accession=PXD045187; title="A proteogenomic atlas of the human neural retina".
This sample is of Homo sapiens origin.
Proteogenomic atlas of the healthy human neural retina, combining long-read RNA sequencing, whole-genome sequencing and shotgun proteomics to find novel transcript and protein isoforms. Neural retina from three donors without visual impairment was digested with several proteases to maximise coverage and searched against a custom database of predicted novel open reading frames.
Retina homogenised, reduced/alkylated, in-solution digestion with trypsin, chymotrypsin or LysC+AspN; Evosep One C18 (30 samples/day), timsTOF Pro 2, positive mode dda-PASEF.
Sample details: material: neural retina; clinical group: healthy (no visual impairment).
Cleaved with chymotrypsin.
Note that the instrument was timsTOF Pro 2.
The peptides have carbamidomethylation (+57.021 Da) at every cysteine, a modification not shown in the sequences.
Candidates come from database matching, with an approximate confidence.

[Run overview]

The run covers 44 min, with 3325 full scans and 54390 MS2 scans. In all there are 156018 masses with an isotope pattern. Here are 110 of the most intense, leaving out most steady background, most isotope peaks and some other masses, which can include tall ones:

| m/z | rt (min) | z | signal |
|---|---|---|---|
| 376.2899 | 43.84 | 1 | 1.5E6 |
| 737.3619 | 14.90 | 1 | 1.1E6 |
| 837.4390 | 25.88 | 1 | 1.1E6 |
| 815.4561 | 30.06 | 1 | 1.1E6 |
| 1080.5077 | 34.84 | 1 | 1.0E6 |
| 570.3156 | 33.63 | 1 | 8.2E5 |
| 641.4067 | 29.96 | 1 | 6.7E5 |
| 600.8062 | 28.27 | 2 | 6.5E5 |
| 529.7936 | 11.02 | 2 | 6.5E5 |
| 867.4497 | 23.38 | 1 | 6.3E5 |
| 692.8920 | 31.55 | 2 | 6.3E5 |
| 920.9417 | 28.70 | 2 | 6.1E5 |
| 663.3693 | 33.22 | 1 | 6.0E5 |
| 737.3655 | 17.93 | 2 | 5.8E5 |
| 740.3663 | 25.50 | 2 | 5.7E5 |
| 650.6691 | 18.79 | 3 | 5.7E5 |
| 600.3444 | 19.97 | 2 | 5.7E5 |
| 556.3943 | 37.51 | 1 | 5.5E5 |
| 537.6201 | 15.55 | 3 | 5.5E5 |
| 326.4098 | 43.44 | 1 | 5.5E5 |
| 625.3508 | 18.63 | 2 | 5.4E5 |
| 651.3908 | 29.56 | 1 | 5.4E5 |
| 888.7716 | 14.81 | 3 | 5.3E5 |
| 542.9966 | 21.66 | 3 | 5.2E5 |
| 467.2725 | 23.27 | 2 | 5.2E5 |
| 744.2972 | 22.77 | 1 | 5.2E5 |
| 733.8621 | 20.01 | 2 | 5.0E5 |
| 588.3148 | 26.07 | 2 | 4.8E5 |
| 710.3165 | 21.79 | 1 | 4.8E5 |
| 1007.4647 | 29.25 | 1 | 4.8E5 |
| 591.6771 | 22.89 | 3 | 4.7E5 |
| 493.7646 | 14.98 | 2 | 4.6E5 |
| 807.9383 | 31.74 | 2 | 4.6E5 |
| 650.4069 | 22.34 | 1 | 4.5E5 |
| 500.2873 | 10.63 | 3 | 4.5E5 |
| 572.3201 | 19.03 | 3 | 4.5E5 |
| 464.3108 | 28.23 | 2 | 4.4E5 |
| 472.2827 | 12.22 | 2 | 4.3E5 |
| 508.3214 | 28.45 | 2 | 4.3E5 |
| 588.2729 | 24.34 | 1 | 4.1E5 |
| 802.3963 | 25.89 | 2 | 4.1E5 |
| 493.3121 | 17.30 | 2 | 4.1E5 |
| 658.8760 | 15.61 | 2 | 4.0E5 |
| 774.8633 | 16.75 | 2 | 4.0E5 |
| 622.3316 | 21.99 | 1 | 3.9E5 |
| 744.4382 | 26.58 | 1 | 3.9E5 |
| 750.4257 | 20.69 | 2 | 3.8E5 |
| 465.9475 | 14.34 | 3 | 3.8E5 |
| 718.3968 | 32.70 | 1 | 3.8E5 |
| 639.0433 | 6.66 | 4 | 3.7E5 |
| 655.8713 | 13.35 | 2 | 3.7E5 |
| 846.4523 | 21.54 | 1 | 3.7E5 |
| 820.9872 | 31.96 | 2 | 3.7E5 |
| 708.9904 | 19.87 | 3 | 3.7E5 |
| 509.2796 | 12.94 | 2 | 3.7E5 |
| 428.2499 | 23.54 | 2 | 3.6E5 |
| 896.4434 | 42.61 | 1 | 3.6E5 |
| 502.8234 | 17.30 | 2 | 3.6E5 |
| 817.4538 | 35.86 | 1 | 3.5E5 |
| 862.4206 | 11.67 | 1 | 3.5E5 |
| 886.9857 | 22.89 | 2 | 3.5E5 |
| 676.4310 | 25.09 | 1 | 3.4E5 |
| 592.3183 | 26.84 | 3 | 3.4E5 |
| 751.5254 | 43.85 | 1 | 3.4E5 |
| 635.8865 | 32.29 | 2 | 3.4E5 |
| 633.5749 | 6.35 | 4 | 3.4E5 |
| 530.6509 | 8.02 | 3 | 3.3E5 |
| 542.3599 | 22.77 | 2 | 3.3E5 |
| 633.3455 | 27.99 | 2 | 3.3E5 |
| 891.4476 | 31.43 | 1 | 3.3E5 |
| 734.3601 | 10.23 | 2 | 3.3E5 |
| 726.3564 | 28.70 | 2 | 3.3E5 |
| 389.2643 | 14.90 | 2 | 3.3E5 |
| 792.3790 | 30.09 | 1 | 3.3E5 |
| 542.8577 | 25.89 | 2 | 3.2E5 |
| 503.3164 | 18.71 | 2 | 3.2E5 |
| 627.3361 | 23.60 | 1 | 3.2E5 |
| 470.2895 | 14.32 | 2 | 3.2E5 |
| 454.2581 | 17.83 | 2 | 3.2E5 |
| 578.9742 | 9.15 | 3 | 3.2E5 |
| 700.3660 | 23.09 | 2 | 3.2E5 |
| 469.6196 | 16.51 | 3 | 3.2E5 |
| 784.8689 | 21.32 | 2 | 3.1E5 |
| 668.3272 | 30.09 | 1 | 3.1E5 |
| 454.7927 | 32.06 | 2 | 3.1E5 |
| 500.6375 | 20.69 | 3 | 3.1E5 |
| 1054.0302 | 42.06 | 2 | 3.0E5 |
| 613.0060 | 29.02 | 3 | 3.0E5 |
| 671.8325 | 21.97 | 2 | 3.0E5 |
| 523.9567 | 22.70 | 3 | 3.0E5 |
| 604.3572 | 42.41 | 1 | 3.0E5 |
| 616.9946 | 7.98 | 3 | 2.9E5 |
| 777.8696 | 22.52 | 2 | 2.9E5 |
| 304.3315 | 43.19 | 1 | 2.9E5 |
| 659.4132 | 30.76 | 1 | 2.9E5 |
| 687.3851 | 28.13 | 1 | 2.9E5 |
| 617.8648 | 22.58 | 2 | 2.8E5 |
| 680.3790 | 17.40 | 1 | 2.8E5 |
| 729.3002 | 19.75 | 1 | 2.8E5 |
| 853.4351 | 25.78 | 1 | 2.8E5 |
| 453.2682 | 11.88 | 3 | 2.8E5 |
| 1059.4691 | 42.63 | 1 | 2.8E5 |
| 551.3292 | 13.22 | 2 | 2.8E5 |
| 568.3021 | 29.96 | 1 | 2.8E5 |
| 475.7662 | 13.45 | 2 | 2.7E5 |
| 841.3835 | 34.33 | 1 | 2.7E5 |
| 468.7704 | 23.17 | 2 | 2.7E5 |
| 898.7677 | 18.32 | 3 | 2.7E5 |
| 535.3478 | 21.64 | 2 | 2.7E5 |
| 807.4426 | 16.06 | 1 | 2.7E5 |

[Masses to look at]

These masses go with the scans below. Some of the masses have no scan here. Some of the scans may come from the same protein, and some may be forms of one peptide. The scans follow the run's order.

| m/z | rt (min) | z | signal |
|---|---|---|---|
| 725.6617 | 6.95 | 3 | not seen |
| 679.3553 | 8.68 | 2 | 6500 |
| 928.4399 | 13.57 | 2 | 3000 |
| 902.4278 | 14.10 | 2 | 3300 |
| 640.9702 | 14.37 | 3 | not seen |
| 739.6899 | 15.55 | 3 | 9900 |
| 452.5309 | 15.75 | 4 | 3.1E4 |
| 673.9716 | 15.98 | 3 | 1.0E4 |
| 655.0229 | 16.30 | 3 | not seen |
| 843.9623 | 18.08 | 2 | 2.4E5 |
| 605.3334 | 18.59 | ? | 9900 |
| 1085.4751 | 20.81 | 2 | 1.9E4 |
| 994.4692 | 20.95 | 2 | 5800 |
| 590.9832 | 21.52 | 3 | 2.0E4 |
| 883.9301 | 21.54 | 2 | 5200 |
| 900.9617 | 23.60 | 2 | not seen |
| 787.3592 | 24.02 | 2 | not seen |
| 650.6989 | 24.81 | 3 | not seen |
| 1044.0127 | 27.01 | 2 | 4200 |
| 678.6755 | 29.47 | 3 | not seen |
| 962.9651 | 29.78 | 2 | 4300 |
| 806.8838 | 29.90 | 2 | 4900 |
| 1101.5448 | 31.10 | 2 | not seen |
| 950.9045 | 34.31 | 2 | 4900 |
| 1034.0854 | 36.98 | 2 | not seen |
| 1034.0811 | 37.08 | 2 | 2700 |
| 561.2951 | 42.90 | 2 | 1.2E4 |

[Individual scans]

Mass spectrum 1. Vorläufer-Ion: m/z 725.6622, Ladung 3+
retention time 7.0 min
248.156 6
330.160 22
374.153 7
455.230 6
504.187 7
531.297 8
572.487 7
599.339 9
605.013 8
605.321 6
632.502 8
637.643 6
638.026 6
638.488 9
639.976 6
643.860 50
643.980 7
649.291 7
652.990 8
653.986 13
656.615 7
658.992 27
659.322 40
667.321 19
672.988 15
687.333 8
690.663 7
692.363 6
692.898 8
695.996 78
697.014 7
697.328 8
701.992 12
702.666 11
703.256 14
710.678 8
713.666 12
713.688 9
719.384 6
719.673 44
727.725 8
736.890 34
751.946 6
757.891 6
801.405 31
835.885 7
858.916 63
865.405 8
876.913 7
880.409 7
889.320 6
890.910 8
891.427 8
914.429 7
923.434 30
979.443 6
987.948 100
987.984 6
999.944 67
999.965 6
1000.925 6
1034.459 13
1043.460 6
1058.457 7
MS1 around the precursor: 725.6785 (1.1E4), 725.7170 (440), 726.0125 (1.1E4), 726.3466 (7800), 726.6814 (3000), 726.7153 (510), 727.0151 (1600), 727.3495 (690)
Match: AEEEDEADPKRQKTENGASA - 90%
From: Parathymosin (PTMS, P20962)
Fragment matches: y12^2+ 643.86; y7 649.29; y13-18^2+ 692.36; y19^3+ 701.99; b6 703.26; prec-18^3+ 719.67; y14^2+ 736.89; y15^2+ 801.41; y16^2+ 858.92; b8 889.32; y17-18^2+ 914.43; y17^2+ 923.43; y18-17^2+ 979.44; y18^2+ 987.95; b18^2+ 999.94; b19-18^2+ 1034.46; b19^2+ 1043.46

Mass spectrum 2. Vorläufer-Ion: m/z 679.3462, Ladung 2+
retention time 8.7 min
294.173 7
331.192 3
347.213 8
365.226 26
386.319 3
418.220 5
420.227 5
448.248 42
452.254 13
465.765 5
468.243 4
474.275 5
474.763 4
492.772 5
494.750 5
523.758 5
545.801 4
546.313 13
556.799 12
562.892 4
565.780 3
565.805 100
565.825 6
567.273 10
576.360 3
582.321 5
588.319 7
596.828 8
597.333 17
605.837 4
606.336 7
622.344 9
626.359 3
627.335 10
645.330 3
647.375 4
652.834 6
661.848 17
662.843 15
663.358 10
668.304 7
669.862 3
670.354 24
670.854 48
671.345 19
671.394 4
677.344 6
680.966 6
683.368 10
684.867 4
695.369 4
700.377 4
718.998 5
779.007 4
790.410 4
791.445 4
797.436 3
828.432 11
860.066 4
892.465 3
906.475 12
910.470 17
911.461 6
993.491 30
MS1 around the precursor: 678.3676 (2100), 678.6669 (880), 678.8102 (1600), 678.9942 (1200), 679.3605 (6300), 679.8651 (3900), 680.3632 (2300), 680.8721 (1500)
Match: NLHSDKSKPGQF - 99%
From: Na(+)/H(+) exchange regulatory cofactor NHE-RF1 (NHERF1, O14745)
Fragment matches: b10-18^2+ 523.76; y10-18^2+ 556.80; y10^2+ 565.78; b5 567.27; b11-17^2+ 588.32; b11^2+ 596.83; y11^2+ 622.34; y6-18 645.33; y6 663.36; prec-18^2+ 670.35; prec-17^2+ 670.85; prec-17^2+ 13C 671.35; b6-18 677.34; b6 695.37; y7 791.45; b8-18 892.47; y8 906.48; b8 910.47; b8 13C 911.46; y9 993.49

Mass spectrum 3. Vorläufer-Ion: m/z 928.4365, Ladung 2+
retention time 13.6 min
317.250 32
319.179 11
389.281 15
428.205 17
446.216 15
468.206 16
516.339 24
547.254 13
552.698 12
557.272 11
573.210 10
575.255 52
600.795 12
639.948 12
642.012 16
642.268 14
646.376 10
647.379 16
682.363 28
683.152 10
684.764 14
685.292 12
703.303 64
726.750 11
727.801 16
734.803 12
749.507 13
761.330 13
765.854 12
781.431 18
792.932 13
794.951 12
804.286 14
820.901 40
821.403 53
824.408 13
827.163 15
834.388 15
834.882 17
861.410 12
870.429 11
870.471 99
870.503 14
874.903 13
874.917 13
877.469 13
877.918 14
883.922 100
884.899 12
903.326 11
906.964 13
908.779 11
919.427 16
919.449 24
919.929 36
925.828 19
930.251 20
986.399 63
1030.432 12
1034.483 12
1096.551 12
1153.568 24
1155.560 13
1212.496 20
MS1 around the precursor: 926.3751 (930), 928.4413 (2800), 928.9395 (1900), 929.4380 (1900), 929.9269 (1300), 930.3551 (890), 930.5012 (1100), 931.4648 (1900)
Match: SQTEEQGPEPQEGAAKVA - 75%
From: APC membrane recruitment protein 2 (AMER2, Q8N7J2), if the peptide is right
Fragment matches: b6-18 685.29; b6 703.30; y16^2+ 820.90; y16^2+ 13C 821.40; b16^2+ 834.39; b16^2+ 13C 834.88; y9 870.47; b17-18^2+ 874.90; b17^2+ 883.92; y17^2+ 884.90; prec-18^2+ 919.43; prec-17^2+ 919.93; b9 986.40; y11 1096.55; y12 1153.57

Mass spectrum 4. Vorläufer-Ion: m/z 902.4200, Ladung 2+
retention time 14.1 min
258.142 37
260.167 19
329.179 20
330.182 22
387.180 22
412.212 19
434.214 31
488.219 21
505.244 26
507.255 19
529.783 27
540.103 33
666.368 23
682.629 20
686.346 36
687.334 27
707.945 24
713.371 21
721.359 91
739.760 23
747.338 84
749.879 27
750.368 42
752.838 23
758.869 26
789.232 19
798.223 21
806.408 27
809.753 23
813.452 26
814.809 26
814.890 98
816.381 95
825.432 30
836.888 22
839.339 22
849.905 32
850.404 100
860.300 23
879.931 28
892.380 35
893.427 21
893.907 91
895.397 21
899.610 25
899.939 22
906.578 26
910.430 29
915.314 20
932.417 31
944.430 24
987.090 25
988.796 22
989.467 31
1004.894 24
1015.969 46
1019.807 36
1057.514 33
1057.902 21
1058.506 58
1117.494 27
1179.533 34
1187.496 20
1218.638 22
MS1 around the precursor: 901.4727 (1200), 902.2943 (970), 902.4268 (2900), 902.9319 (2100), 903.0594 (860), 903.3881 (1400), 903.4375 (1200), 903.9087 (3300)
Match: ASEAEKAEQINQAAGEAS - 99%
From: Stomatin-like protein 2, mitochondrial (STOML2, Q9UJZ1)
Fragment matches: AEK internal 329.18; b5 488.22; y6 505.24; b7 687.33; b14^2+ 721.36; y8 747.34; b15^2+ 749.88; y15-17^2+ 750.37; y15^2+ 758.87; y16-17^2+ 814.89; b8 816.38; b17^2+ 849.91; prec-18^2+ 893.43; prec-17^2+ 893.91; b9 944.43; b10 1057.51; y11 1117.49

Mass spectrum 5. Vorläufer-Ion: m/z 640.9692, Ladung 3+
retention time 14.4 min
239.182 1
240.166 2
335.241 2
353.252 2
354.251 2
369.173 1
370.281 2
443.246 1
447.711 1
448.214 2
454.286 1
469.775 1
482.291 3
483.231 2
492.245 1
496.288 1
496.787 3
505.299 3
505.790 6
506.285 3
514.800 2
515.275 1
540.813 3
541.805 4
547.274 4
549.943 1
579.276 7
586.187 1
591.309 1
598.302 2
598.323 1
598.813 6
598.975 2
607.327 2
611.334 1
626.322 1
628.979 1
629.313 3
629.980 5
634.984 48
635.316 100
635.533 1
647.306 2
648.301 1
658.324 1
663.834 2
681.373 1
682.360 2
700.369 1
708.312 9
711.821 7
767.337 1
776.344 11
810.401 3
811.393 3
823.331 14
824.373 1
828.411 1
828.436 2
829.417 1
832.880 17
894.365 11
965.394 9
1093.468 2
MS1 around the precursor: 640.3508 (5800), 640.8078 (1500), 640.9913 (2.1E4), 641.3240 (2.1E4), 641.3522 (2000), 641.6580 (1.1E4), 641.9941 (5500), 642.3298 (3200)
Match: QKLEEAEKAADESERGM - 99%
From: Tropomyosin alpha-3 chain (TPM3, P06753) (or a close relative)
Fragment matches: y4 492.25; b10-18^2+ 540.81; y10^2+ 547.27; y5 579.28; b11-18^2+ 598.30; b11-17^2+ 598.81; b11^2+ 607.33; b5-17 611.33; prec-18^3+ 634.98; prec-17^3+ 635.32; y12^2+ 647.31; b6-18 681.37; b6-17 682.36; y6 708.31; y13^2+ 711.82; y14-18^2+ 767.34; y14^2+ 776.34; b7-18 810.40; b7-17 811.39; y7 823.33; y15-17^2+ 824.37; b7 828.41; b7 13C 829.42; y15^2+ 832.88; y8 894.37; y9 965.39; y10 1093.47

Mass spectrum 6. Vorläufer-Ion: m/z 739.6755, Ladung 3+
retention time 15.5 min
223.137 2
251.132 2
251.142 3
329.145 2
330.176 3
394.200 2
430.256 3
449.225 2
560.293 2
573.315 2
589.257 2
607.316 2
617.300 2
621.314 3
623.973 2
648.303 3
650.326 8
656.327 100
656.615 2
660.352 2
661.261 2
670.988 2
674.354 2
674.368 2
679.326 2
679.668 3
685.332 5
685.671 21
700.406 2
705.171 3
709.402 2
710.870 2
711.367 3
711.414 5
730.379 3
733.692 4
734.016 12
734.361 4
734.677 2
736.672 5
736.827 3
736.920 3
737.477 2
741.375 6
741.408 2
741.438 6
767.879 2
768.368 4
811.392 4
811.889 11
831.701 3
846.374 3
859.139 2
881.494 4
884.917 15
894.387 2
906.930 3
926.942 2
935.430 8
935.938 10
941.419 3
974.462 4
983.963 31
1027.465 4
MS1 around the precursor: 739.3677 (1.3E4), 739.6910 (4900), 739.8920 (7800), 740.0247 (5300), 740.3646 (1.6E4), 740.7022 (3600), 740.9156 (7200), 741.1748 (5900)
Match: YSPTFSDSTSAVKEKTATCH - 90%
From: Microtubule-associated protein 1B (MAP1B, P46821)
Fragment matches: y5 589.26; y11-18^2+ 607.32; y19^3+ 685.33; prec-18^3+ 733.69; prec-17^3+ 734.02; prec-17^3+ 13C 734.36; y14^2+ 767.88; y14^2+ 13C 768.37; y15^2+ 811.39; y7 846.37; y16^2+ 884.92; y17-17^2+ 926.94; y17^2+ 935.43; y17^2+ 13C 935.94; y8 974.46; y18^2+ 983.96; y19^2+ 1027.47

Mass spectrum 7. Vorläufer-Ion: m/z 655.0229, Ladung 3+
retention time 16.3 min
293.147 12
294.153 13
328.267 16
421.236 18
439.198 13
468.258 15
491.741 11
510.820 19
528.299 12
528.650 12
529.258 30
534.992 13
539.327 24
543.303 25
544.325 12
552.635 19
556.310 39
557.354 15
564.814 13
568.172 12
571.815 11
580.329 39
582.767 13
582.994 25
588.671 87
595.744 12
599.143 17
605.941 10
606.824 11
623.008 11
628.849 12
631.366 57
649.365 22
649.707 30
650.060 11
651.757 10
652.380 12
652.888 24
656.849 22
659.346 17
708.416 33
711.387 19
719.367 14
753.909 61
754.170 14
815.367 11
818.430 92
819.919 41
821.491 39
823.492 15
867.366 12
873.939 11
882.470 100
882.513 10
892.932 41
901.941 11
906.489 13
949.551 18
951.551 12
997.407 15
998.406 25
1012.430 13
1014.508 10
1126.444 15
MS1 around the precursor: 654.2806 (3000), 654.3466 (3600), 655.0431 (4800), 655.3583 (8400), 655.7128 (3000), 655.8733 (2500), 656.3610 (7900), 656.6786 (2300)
Match: AKKESDLNGAQIKLREY - 99%
From: Lamin-B1 (LMNB1, P20700)
Fragment matches: y8^2+ 510.82; y9^2+ 539.33; b5 544.33; b11^2+ 571.82; y4 580.33; prec-17^3+ 649.37; prec-17^3+ 13C 649.71; y11^2+ 652.89; b6 659.35; y5 708.42; y13^2+ 753.91; y14^2+ 818.43; y6 821.49; y15-17^2+ 873.94; y15^2+ 882.47; b16-18^2+ 882.51; y7 949.55; b10 1014.51

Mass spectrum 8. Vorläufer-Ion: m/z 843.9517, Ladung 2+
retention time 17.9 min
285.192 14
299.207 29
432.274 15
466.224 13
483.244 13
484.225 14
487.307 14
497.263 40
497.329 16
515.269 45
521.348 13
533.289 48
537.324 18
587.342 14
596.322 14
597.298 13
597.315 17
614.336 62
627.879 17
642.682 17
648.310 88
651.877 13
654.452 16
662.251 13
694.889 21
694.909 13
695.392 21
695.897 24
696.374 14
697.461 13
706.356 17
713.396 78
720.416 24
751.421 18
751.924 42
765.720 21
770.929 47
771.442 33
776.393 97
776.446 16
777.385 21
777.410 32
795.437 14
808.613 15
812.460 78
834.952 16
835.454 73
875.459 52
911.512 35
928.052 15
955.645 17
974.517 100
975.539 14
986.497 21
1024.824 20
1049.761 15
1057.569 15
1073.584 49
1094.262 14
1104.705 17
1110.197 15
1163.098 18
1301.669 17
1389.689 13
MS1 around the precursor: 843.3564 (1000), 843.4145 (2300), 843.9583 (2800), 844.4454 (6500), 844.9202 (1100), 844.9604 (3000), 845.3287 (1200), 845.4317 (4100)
Match: GQISEVVVVKDRETQ - 99%
From: Cold-inducible RNA-binding protein (CIRBP, Q14011)
Fragment matches: y4-18 515.27; y4 533.29; y9^2+ 537.32; b6-18 596.32; b6-17 597.30; b6 614.34; y5 648.31; y12^2+ 694.89; b7-18 695.39; b7-17 696.37; b7 713.40; b13^2+ 720.42; y13^2+ 751.42; b14^2+ 770.93; b14^2+ 13C 771.44; y6 776.39; y6 13C 777.39; b8-17 795.44; b8 812.46; prec-18^2+ 834.95; prec-17^2+ 835.45; y7 875.46; b9 911.51; y8 974.52; y9 1073.58; y11 1301.67

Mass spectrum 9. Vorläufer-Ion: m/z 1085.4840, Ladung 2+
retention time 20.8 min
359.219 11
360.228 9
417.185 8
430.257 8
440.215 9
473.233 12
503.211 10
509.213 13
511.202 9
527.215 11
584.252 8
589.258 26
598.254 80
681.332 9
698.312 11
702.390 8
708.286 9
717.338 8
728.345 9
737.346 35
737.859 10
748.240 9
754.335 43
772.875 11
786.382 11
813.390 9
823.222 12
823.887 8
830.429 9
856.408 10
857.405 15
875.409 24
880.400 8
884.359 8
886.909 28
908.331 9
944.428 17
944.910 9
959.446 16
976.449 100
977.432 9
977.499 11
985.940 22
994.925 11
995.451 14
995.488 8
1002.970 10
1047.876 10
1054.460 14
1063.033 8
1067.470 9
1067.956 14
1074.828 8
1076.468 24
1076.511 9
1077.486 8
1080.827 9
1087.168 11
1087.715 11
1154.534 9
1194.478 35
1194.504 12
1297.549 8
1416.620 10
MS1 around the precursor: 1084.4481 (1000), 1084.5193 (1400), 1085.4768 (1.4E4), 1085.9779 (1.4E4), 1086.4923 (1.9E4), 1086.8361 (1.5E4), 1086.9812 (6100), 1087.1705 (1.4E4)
Match: EGTVSDKSATPVDEGVAEDTY - 99%
From: Microtubule-associated protein 1B (MAP1B, P46821)
Fragment matches: y4 527.22; b6 589.26; y5 598.25; b7 717.34; b15-18^2+ 728.35; b15^2+ 737.35; b15^2+ 13C 737.86; y7 754.34; b8-18 786.38; b17-18^2+ 813.39; b9-18 857.41; b9 875.41; b18^2+ 886.91; b19^2+ 944.43; b10-17 959.45; b10 976.45; b20-18^2+ 985.94; b20^2+ 994.93; prec-18^2+ 1076.47; b12-18 1154.53; y11 1194.50; b14 1416.62

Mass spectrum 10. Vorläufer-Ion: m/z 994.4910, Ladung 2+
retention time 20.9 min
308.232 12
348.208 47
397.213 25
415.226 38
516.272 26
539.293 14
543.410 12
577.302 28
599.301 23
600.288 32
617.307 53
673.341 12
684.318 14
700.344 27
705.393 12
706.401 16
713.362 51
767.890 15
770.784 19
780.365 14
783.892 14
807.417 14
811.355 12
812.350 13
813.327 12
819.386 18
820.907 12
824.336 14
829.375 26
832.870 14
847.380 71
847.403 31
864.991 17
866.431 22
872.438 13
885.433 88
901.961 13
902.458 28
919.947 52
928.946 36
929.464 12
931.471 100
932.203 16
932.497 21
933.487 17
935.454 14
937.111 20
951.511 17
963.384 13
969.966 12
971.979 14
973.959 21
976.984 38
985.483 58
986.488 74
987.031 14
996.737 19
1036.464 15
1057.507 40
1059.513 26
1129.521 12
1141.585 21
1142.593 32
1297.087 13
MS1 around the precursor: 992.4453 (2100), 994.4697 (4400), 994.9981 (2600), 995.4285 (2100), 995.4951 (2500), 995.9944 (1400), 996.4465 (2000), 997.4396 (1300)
Match: ANASATTTEPLPEKTQESL - 99%
From: Tumor protein D52 (TPD52, P55327)
Fragment matches: y5 577.30; b7-18 599.30; b7 617.31; b8-18 700.34; y6 705.39; a9 819.39; b16^2+ 820.91; b9-18 829.38; b9 847.38; y16^2+ 866.43; b17^2+ 885.43; y17^2+ 901.96; b18-18^2+ 919.95; b18^2+ 928.95; y8 931.47; prec-18^2+ 985.48; b11 1057.51; y10 1141.59

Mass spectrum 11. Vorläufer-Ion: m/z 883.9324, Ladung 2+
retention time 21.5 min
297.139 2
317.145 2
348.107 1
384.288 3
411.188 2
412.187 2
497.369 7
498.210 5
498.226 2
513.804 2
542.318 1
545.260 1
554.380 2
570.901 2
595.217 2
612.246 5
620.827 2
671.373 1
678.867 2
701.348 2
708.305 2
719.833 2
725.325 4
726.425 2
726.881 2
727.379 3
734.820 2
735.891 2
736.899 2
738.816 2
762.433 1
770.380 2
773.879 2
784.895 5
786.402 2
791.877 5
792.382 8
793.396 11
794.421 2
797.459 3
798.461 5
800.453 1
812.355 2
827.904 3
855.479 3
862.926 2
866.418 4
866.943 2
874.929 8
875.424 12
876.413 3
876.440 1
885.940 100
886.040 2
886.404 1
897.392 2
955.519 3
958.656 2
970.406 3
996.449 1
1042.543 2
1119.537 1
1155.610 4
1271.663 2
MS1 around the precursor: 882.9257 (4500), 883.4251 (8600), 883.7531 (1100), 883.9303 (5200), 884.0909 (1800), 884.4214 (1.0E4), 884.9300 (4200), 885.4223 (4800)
Match: IAAKIGGDAGTSLNSNDY - 99%
From: Far upstream element-binding protein 1 (FUBP1, Q96AE4)
Fragment matches: AGTS internal 317.15; b5 497.37; b6 554.38; y5-17 595.22; y5 612.25; b15^2+ 678.87; y6-17 708.31; y6 725.33; b8 726.43; b16-18^2+ 726.88; b16-17^2+ 727.38; b16^2+ 735.89; b17-17^2+ 784.90; y16^2+ 791.88; y16^2+ 13C 792.38; b17^2+ 793.40; b9 797.46; y7 812.36; prec-18^2+ 874.93; prec-17^2+ 875.42; b11 955.52; y9 970.41; b12 1042.54; b13 1155.61

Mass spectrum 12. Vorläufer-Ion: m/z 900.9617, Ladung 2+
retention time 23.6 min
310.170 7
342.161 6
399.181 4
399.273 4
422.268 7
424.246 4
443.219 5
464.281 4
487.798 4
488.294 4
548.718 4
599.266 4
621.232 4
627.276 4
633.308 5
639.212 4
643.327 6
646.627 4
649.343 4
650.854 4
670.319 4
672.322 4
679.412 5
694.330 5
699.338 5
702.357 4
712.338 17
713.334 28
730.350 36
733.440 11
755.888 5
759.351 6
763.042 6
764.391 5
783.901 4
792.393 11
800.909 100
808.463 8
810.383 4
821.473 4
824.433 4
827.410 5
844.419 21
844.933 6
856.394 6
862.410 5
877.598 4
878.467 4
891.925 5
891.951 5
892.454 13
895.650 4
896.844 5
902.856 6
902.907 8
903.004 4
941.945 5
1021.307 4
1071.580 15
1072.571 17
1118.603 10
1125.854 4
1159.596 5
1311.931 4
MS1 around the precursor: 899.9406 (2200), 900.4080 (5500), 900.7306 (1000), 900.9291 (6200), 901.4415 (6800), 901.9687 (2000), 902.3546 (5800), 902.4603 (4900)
Match: LSPSGNSSPPGSPTLQKF - 90%
From: Tumor protein D52 (TPD52, P55327)
Fragment matches: b7 643.33; a8 702.36; b8-18 712.34; b8-17 713.33; b8 730.35; y6 733.44; y16-17^2+ 792.39; y16^2+ 800.91; b9-17 810.38; b9 827.41; y17^2+ 844.42; y17^2+ 13C 844.93; prec-18^2+ 891.95; prec-17^2+ 892.45; y10 1071.58; y10 13C 1072.57

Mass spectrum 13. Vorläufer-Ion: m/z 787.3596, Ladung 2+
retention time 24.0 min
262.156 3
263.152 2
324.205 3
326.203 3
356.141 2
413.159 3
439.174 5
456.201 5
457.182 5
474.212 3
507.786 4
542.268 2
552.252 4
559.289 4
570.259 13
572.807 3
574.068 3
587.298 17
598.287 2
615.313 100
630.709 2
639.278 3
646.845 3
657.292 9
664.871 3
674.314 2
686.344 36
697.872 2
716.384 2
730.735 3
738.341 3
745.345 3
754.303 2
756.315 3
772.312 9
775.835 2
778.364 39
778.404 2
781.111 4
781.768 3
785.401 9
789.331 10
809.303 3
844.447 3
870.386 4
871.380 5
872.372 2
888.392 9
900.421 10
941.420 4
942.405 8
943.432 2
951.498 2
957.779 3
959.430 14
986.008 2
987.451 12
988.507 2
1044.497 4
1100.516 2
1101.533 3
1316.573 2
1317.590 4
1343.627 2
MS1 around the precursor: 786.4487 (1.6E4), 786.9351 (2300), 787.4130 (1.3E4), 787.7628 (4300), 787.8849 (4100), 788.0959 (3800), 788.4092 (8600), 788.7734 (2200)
Match: QEDTLSDVAPPRDM - 99%
From: Microtubule-associated protein 1B (MAP1B, P46821)
Fragment matches: y10-17^2+ 542.27; b5-17 570.26; y5-17 598.29; y5 615.31; b6-17 657.29; b6 674.31; y6 686.34; b7-17 772.31; prec-18^2+ 778.36; y7 785.40; b7 789.33; b8-18 870.39; b8-17 871.38; b8-17 13C 872.37; b8 888.39; y8 900.42; b9-18 941.42; b9-17 942.41; b9 959.43; y9 987.45; y10 1100.52; y10 13C 1101.53; y12 1316.57

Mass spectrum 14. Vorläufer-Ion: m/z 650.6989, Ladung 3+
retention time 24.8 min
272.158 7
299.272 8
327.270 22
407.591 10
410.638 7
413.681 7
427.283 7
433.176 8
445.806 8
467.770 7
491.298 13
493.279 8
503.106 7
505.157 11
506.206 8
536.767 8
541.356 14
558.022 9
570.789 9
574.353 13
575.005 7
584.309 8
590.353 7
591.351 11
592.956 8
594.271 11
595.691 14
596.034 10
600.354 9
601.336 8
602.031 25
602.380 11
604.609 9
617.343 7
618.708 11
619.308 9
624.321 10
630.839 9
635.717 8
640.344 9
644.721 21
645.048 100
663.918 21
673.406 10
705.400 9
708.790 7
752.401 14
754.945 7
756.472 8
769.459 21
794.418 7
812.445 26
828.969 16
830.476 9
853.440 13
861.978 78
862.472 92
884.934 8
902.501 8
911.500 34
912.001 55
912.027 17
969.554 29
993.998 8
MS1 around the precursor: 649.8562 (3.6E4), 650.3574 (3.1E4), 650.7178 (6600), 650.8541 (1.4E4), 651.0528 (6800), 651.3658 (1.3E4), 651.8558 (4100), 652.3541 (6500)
Match: KVVDVLDSIKTKGKSADF - 99%
From: Carbonic anhydrase 2 (CA2, P00918)
Fragment matches: y9^2+ 491.30; b5 541.36; y11^2+ 591.35; y6 624.32; y12-17^2+ 640.34; prec-18^3+ 644.72; prec-17^3+ 645.05; b12^2+ 663.92; y13^2+ 705.40; y7 752.40; y14^2+ 754.95; b14^2+ 756.47; b7 769.46; y15^2+ 812.45; y8 853.44; y16^2+ 861.98; y16^2+ 13C 862.47; y17-18^2+ 902.50; y17^2+ 911.50; y17^2+ 13C 912.00; b9 969.55

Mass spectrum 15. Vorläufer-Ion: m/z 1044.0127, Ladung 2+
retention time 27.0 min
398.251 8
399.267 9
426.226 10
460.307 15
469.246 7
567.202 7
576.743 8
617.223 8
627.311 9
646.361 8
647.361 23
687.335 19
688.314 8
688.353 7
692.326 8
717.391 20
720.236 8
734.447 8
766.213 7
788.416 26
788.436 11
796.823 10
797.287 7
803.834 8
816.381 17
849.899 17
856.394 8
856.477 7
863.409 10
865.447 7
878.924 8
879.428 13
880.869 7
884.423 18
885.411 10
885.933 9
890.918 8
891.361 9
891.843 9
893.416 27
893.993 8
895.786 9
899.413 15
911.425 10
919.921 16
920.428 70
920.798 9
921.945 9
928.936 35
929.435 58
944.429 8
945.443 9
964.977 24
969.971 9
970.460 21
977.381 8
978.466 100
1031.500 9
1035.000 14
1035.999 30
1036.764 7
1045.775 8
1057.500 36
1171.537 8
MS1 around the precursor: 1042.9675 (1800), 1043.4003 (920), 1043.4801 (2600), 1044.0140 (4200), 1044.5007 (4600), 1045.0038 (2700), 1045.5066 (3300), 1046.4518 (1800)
Compared with scan 4, this peptide measures about 283.19 Da heavier. Shared peaks include scan 4's b7, b8, b9, b10 and b17^2+. Moved by the same mass: scan 4's y6 to 788.42 (y9 here).
Match: ASEAEKAEQINQAAGEASAVL - 99%
From: Stomatin-like protein 2, mitochondrial (STOML2, Q9UJZ1)
Fragment matches: b7 687.34; y8 717.39; y9 788.42; b8 816.38; b17^2+ 849.90; b18-18^2+ 884.42; b18^2+ 893.42; b19-18^2+ 919.92; b19-17^2+ 920.43; b19^2+ 928.94; b19^2+ 13C 929.44; b9 944.43; b9 13C 945.44; y19^2+ 964.98; b20-17^2+ 969.97; b20-17^2+ 13C 970.46; b20^2+ 978.47; prec-18^2+ 1035.00; b10 1057.50; b11 1171.54

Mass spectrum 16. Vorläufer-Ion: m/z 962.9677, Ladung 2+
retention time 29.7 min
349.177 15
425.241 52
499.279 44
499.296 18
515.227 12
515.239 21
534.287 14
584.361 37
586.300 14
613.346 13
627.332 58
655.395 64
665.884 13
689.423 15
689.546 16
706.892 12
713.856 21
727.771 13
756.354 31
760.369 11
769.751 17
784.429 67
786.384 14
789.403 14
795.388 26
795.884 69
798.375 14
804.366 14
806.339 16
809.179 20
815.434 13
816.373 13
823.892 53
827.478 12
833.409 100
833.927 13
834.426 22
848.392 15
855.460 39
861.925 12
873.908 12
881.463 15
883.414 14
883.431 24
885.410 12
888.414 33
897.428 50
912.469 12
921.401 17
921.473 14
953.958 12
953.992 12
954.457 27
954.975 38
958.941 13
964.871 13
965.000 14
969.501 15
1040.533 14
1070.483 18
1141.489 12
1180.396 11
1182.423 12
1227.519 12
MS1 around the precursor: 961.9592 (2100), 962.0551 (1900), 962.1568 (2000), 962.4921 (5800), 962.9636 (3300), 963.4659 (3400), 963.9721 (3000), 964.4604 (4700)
Match: AVVDKAAEAGGAEEQYGFL - 99%
From: Microtubule-associated protein 1B (MAP1B, P46821)
Fragment matches: b6 584.36; y5 627.33; b7 655.40; b15^2+ 713.86; y6 756.35; b8 784.43; b16-18^2+ 786.38; b16^2+ 795.39; b17^2+ 823.89; a9 827.48; b9 855.46; y7 885.41; b18-18^2+ 888.41; b18^2+ 897.43; b10 912.47; prec-18^2+ 953.96; prec-17^2+ 954.46; b11 969.50; b12 1040.53; y10 1070.48; y11 1141.49

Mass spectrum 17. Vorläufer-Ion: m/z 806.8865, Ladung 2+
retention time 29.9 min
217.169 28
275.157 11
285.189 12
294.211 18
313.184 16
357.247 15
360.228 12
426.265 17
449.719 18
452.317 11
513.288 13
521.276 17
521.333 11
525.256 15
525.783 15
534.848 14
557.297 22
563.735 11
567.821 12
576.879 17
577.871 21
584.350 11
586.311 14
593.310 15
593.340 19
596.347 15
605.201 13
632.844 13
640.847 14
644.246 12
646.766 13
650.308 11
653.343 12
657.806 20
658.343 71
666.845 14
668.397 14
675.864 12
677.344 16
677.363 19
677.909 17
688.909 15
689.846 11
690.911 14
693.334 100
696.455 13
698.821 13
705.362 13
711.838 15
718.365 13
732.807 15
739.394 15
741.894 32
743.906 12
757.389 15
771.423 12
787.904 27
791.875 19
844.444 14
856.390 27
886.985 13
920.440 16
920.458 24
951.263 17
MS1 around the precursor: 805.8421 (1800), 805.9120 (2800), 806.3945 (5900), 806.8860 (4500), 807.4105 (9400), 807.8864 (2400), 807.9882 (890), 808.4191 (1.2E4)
Match: MIPSQISYPASQGAY - 60%
From: Eukaryotic translation initiation factor 4 gamma 1 (EIF4G1, Q04637), if the peptide is right
Fragment matches: b5 557.30; b6-17 653.34; y7 693.33; b7-18 739.39; b7 757.39; y8 856.39; b8 920.46

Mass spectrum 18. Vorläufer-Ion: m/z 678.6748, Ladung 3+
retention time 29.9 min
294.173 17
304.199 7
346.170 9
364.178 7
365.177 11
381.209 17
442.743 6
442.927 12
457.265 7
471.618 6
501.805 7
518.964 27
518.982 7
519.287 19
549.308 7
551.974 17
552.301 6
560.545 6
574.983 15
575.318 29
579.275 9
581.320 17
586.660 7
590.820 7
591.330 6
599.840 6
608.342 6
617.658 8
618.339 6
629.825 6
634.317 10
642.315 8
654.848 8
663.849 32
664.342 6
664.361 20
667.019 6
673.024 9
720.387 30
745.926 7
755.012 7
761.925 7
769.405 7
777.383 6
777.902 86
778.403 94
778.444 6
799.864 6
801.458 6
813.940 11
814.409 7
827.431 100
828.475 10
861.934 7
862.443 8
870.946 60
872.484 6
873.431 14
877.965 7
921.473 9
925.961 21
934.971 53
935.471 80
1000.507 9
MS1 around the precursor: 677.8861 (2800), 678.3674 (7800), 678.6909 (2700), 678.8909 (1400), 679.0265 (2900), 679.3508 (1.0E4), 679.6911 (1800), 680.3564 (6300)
Match: DERKLGDVSPTQIDVSQF - 90%
From: Microtubule-associated protein 1B (MAP1B, P46821)
Fragment matches: b11-18^2+ 590.82; b11-18^2+ 13C 591.33; b12-18^2+ 654.85; b12^2+ 663.85; b12^2+ 13C 664.34; b12^2+ 13C 664.36; prec-17^3+ 673.02; b13^2+ 720.39; b14-17^2+ 769.41; b14^2+ 777.90; b14^2+ 13C 778.40; b7 814.41; b15^2+ 827.43; b16-18^2+ 861.93; b16-17^2+ 862.44; b16^2+ 870.95; b17-18^2+ 925.96; b17^2+ 934.97; b17^2+ 13C 935.47; b9 1000.51

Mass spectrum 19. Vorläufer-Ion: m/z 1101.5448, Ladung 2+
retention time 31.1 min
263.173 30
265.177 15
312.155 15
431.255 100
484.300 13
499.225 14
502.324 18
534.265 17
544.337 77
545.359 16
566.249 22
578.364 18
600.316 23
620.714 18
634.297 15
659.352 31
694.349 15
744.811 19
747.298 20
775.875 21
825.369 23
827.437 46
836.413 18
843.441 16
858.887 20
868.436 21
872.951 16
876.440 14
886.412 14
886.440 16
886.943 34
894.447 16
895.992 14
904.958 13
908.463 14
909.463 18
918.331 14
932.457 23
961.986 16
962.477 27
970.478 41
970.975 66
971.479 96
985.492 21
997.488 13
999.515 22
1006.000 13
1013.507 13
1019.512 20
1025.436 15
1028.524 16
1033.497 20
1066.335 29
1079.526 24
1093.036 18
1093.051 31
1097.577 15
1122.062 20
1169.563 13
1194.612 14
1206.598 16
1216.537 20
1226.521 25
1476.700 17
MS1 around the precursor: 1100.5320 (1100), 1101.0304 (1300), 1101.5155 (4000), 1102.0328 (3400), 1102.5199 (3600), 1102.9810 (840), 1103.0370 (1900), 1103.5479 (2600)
Match: LETAKSTSGGTPSSAPADLPAPF - 70%
From: Poly(rC)-binding protein 4 (PCBP4, P57723), if the peptide is right
Fragment matches: b13-18^2+ 600.32; y6 659.35; y8 827.44; b19^2+ 886.44; y19^2+ 894.45; b10 932.46; b21-17^2+ 961.99; b21-17^2+ 13C 962.48; b21^2+ 970.48; b21^2+ 13C 970.98; y21-18^2+ 971.48; y10 985.49; b11 1033.50; prec-17^2+ 1093.04; y12 1169.56

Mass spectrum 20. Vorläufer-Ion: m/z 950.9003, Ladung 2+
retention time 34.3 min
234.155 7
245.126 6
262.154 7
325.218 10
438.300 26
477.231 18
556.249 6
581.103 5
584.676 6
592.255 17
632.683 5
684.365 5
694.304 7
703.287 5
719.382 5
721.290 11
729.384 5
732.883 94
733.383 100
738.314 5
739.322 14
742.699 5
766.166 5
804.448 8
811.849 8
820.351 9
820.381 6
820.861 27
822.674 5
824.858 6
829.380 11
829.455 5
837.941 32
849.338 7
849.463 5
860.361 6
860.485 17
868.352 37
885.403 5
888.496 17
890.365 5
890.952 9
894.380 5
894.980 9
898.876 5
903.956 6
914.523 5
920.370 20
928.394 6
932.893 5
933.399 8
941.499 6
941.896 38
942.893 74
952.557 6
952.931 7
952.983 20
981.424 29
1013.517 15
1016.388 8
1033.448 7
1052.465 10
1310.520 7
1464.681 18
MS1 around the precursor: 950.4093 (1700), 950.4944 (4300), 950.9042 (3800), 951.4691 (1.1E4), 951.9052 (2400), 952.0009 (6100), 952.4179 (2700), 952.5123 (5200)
Match: NFNTDEQALEDHFSSF - 99%
From: RNA-binding protein 3 (RBM3, P98179)
Fragment matches: b5 592.26; b6-18 703.29; b6 721.29; y6 739.32; y14-17^2+ 811.85; y14^2+ 820.35; b14^2+ 824.86; b7 849.34; y7 868.35; y15-17^2+ 885.40; b8 920.37; prec-18^2+ 941.90; y8 981.42; b9 1033.45; y9 1052.47

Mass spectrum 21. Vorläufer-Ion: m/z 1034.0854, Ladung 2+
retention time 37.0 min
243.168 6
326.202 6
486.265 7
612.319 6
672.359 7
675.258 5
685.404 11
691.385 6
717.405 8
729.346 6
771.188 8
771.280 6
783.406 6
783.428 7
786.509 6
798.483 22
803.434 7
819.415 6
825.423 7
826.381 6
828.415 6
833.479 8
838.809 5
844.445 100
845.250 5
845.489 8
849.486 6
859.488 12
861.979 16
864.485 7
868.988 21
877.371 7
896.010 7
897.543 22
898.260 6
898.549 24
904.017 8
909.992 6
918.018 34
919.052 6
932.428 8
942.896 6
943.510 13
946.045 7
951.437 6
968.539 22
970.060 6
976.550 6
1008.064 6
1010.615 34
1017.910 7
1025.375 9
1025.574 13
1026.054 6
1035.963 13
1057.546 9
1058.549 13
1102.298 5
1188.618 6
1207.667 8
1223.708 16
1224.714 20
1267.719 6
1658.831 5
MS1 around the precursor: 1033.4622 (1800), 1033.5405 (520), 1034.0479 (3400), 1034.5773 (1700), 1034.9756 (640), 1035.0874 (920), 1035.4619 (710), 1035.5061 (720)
Match: VQSLKEIVINVPEQSAVTL - 90%
From: Stomatin-like protein 2, mitochondrial (STOML2, Q9UJZ1)
Fragment matches: b6 685.40; b7 798.48; y8 844.45; b16-18^2+ 859.49; b8 897.54; b8 13C 898.55; b17^2+ 918.02; y9 943.51; b18^2+ 968.54; b9 1010.62; prec-17^2+ 1025.57; y10 1057.55; b11 1223.71; b11 13C 1224.71

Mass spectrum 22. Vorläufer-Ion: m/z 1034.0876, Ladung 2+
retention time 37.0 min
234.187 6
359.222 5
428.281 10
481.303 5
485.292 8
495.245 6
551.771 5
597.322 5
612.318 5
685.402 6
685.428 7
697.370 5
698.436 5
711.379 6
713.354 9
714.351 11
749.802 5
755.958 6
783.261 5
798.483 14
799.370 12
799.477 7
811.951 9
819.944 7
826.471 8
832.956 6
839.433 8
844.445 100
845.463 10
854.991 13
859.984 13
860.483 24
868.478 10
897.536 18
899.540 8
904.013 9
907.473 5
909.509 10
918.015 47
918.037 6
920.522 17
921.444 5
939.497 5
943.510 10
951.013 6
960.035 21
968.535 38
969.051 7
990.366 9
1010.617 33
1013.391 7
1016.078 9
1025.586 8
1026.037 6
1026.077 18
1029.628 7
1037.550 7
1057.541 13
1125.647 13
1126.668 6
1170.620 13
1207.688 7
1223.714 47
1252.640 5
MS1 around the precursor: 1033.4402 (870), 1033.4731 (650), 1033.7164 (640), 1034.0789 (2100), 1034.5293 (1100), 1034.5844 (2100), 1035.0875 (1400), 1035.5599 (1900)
The same precursor as scan 21 and at about the same time. Shared peaks include that scan's b8, b9, b11, b17^2+, b18^2+, y8, y9 and y10.
Match: VQSLKEIVINVPEQSAVTL - 99%
From: Stomatin-like protein 2, mitochondrial (STOML2, Q9UJZ1)
Fragment matches: b6 685.40; b7 798.48; b7 13C 799.48; y15-17^2+ 811.95; b15^2+ 832.96; y8 844.45; y8 13C 845.46; b16-17^2+ 859.98; b16-17^2+ 13C 860.48; b16^2+ 868.48; b8 897.54; b17-17^2+ 909.51; b17^2+ 918.02; y17^2+ 920.52; y9 943.51; b18-17^2+ 960.04; b18^2+ 968.54; b18^2+ 13C 969.05; b9 1010.62; prec-17^2+ 1025.59; prec-17^2+ 13C 1026.08; y10 1057.54; y11 1170.62; b11 1223.71; y12-17 1252.64

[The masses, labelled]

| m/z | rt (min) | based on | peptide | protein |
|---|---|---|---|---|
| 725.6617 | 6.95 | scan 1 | AEEEDEADPKRQKTENGASA | PTMS |
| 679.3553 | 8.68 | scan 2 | NLHSDKSKPGQF | NHERF1 |
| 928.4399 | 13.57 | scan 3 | SQTEEQGPEPQEGAAKVA (uncertain) | AMER2, if the peptide is right |
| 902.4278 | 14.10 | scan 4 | ASEAEKAEQINQAAGEAS | STOML2 |
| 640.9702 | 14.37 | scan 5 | QKLEEAEKAADESERGM | TPM3 (or a close relative) |
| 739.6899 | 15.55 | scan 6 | YSPTFSDSTSAVKEKTATCH | MAP1B |
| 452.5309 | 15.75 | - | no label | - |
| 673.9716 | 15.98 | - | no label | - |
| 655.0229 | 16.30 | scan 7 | AKKESDLNGAQIKLREY | LMNB1 |
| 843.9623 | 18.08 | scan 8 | GQISEVVVVKDRETQ | CIRBP |
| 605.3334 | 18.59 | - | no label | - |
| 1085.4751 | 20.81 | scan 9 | EGTVSDKSATPVDEGVAEDTY | MAP1B |
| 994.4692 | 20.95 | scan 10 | ANASATTTEPLPEKTQESL | TPD52 |
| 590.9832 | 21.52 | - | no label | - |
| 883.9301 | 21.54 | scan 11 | IAAKIGGDAGTSLNSNDY | FUBP1 |
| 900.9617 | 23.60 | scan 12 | LSPSGNSSPPGSPTLQKF | TPD52 |
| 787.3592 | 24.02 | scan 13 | QEDTLSDVAPPRDM | MAP1B |
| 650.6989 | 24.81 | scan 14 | KVVDVLDSIKTKGKSADF | CA2 |
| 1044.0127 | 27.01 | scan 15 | ASEAEKAEQINQAAGEASAVL | STOML2 |
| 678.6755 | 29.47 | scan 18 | DERKLGDVSPTQIDVSQF | MAP1B |
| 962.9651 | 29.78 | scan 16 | AVVDKAAEAGGAEEQYGFL | MAP1B |
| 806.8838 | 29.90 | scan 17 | MIPSQISYPASQGAY (uncertain) | EIF4G1, if the peptide is right |
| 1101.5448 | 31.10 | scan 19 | LETAKSTSGGTPSSAPADLPAPF (uncertain) | PCBP4, if the peptide is right |
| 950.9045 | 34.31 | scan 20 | NFNTDEQALEDHFSSF | RBM3 |
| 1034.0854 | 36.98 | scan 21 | VQSLKEIVINVPEQSAVTL | STOML2 |
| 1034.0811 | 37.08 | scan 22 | VQSLKEIVINVPEQSAVTL | STOML2 |
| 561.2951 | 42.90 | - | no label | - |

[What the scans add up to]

- Scans 4, 15, 21 and 22: 3 peptides of Stomatin-like protein 2, mitochondrial (STOML2, Q9UJZ1). These scans cover residues 76-94 and 228-248 of its 356 residues.
- Scans 6, 9, 13, 16 and 18: 5 peptides of Microtubule-associated protein 1B (MAP1B, P46821). These scans cover residues 1047-1065, 1493-1510, 1523-1543, 1746-1759 and 1796-1815 of its 2468 residues.
- Scans 10 and 12: 2 peptides of Tumor protein D52 (TPD52, P55327). These scans cover residues 29-46 and 206-224 of its 224 residues.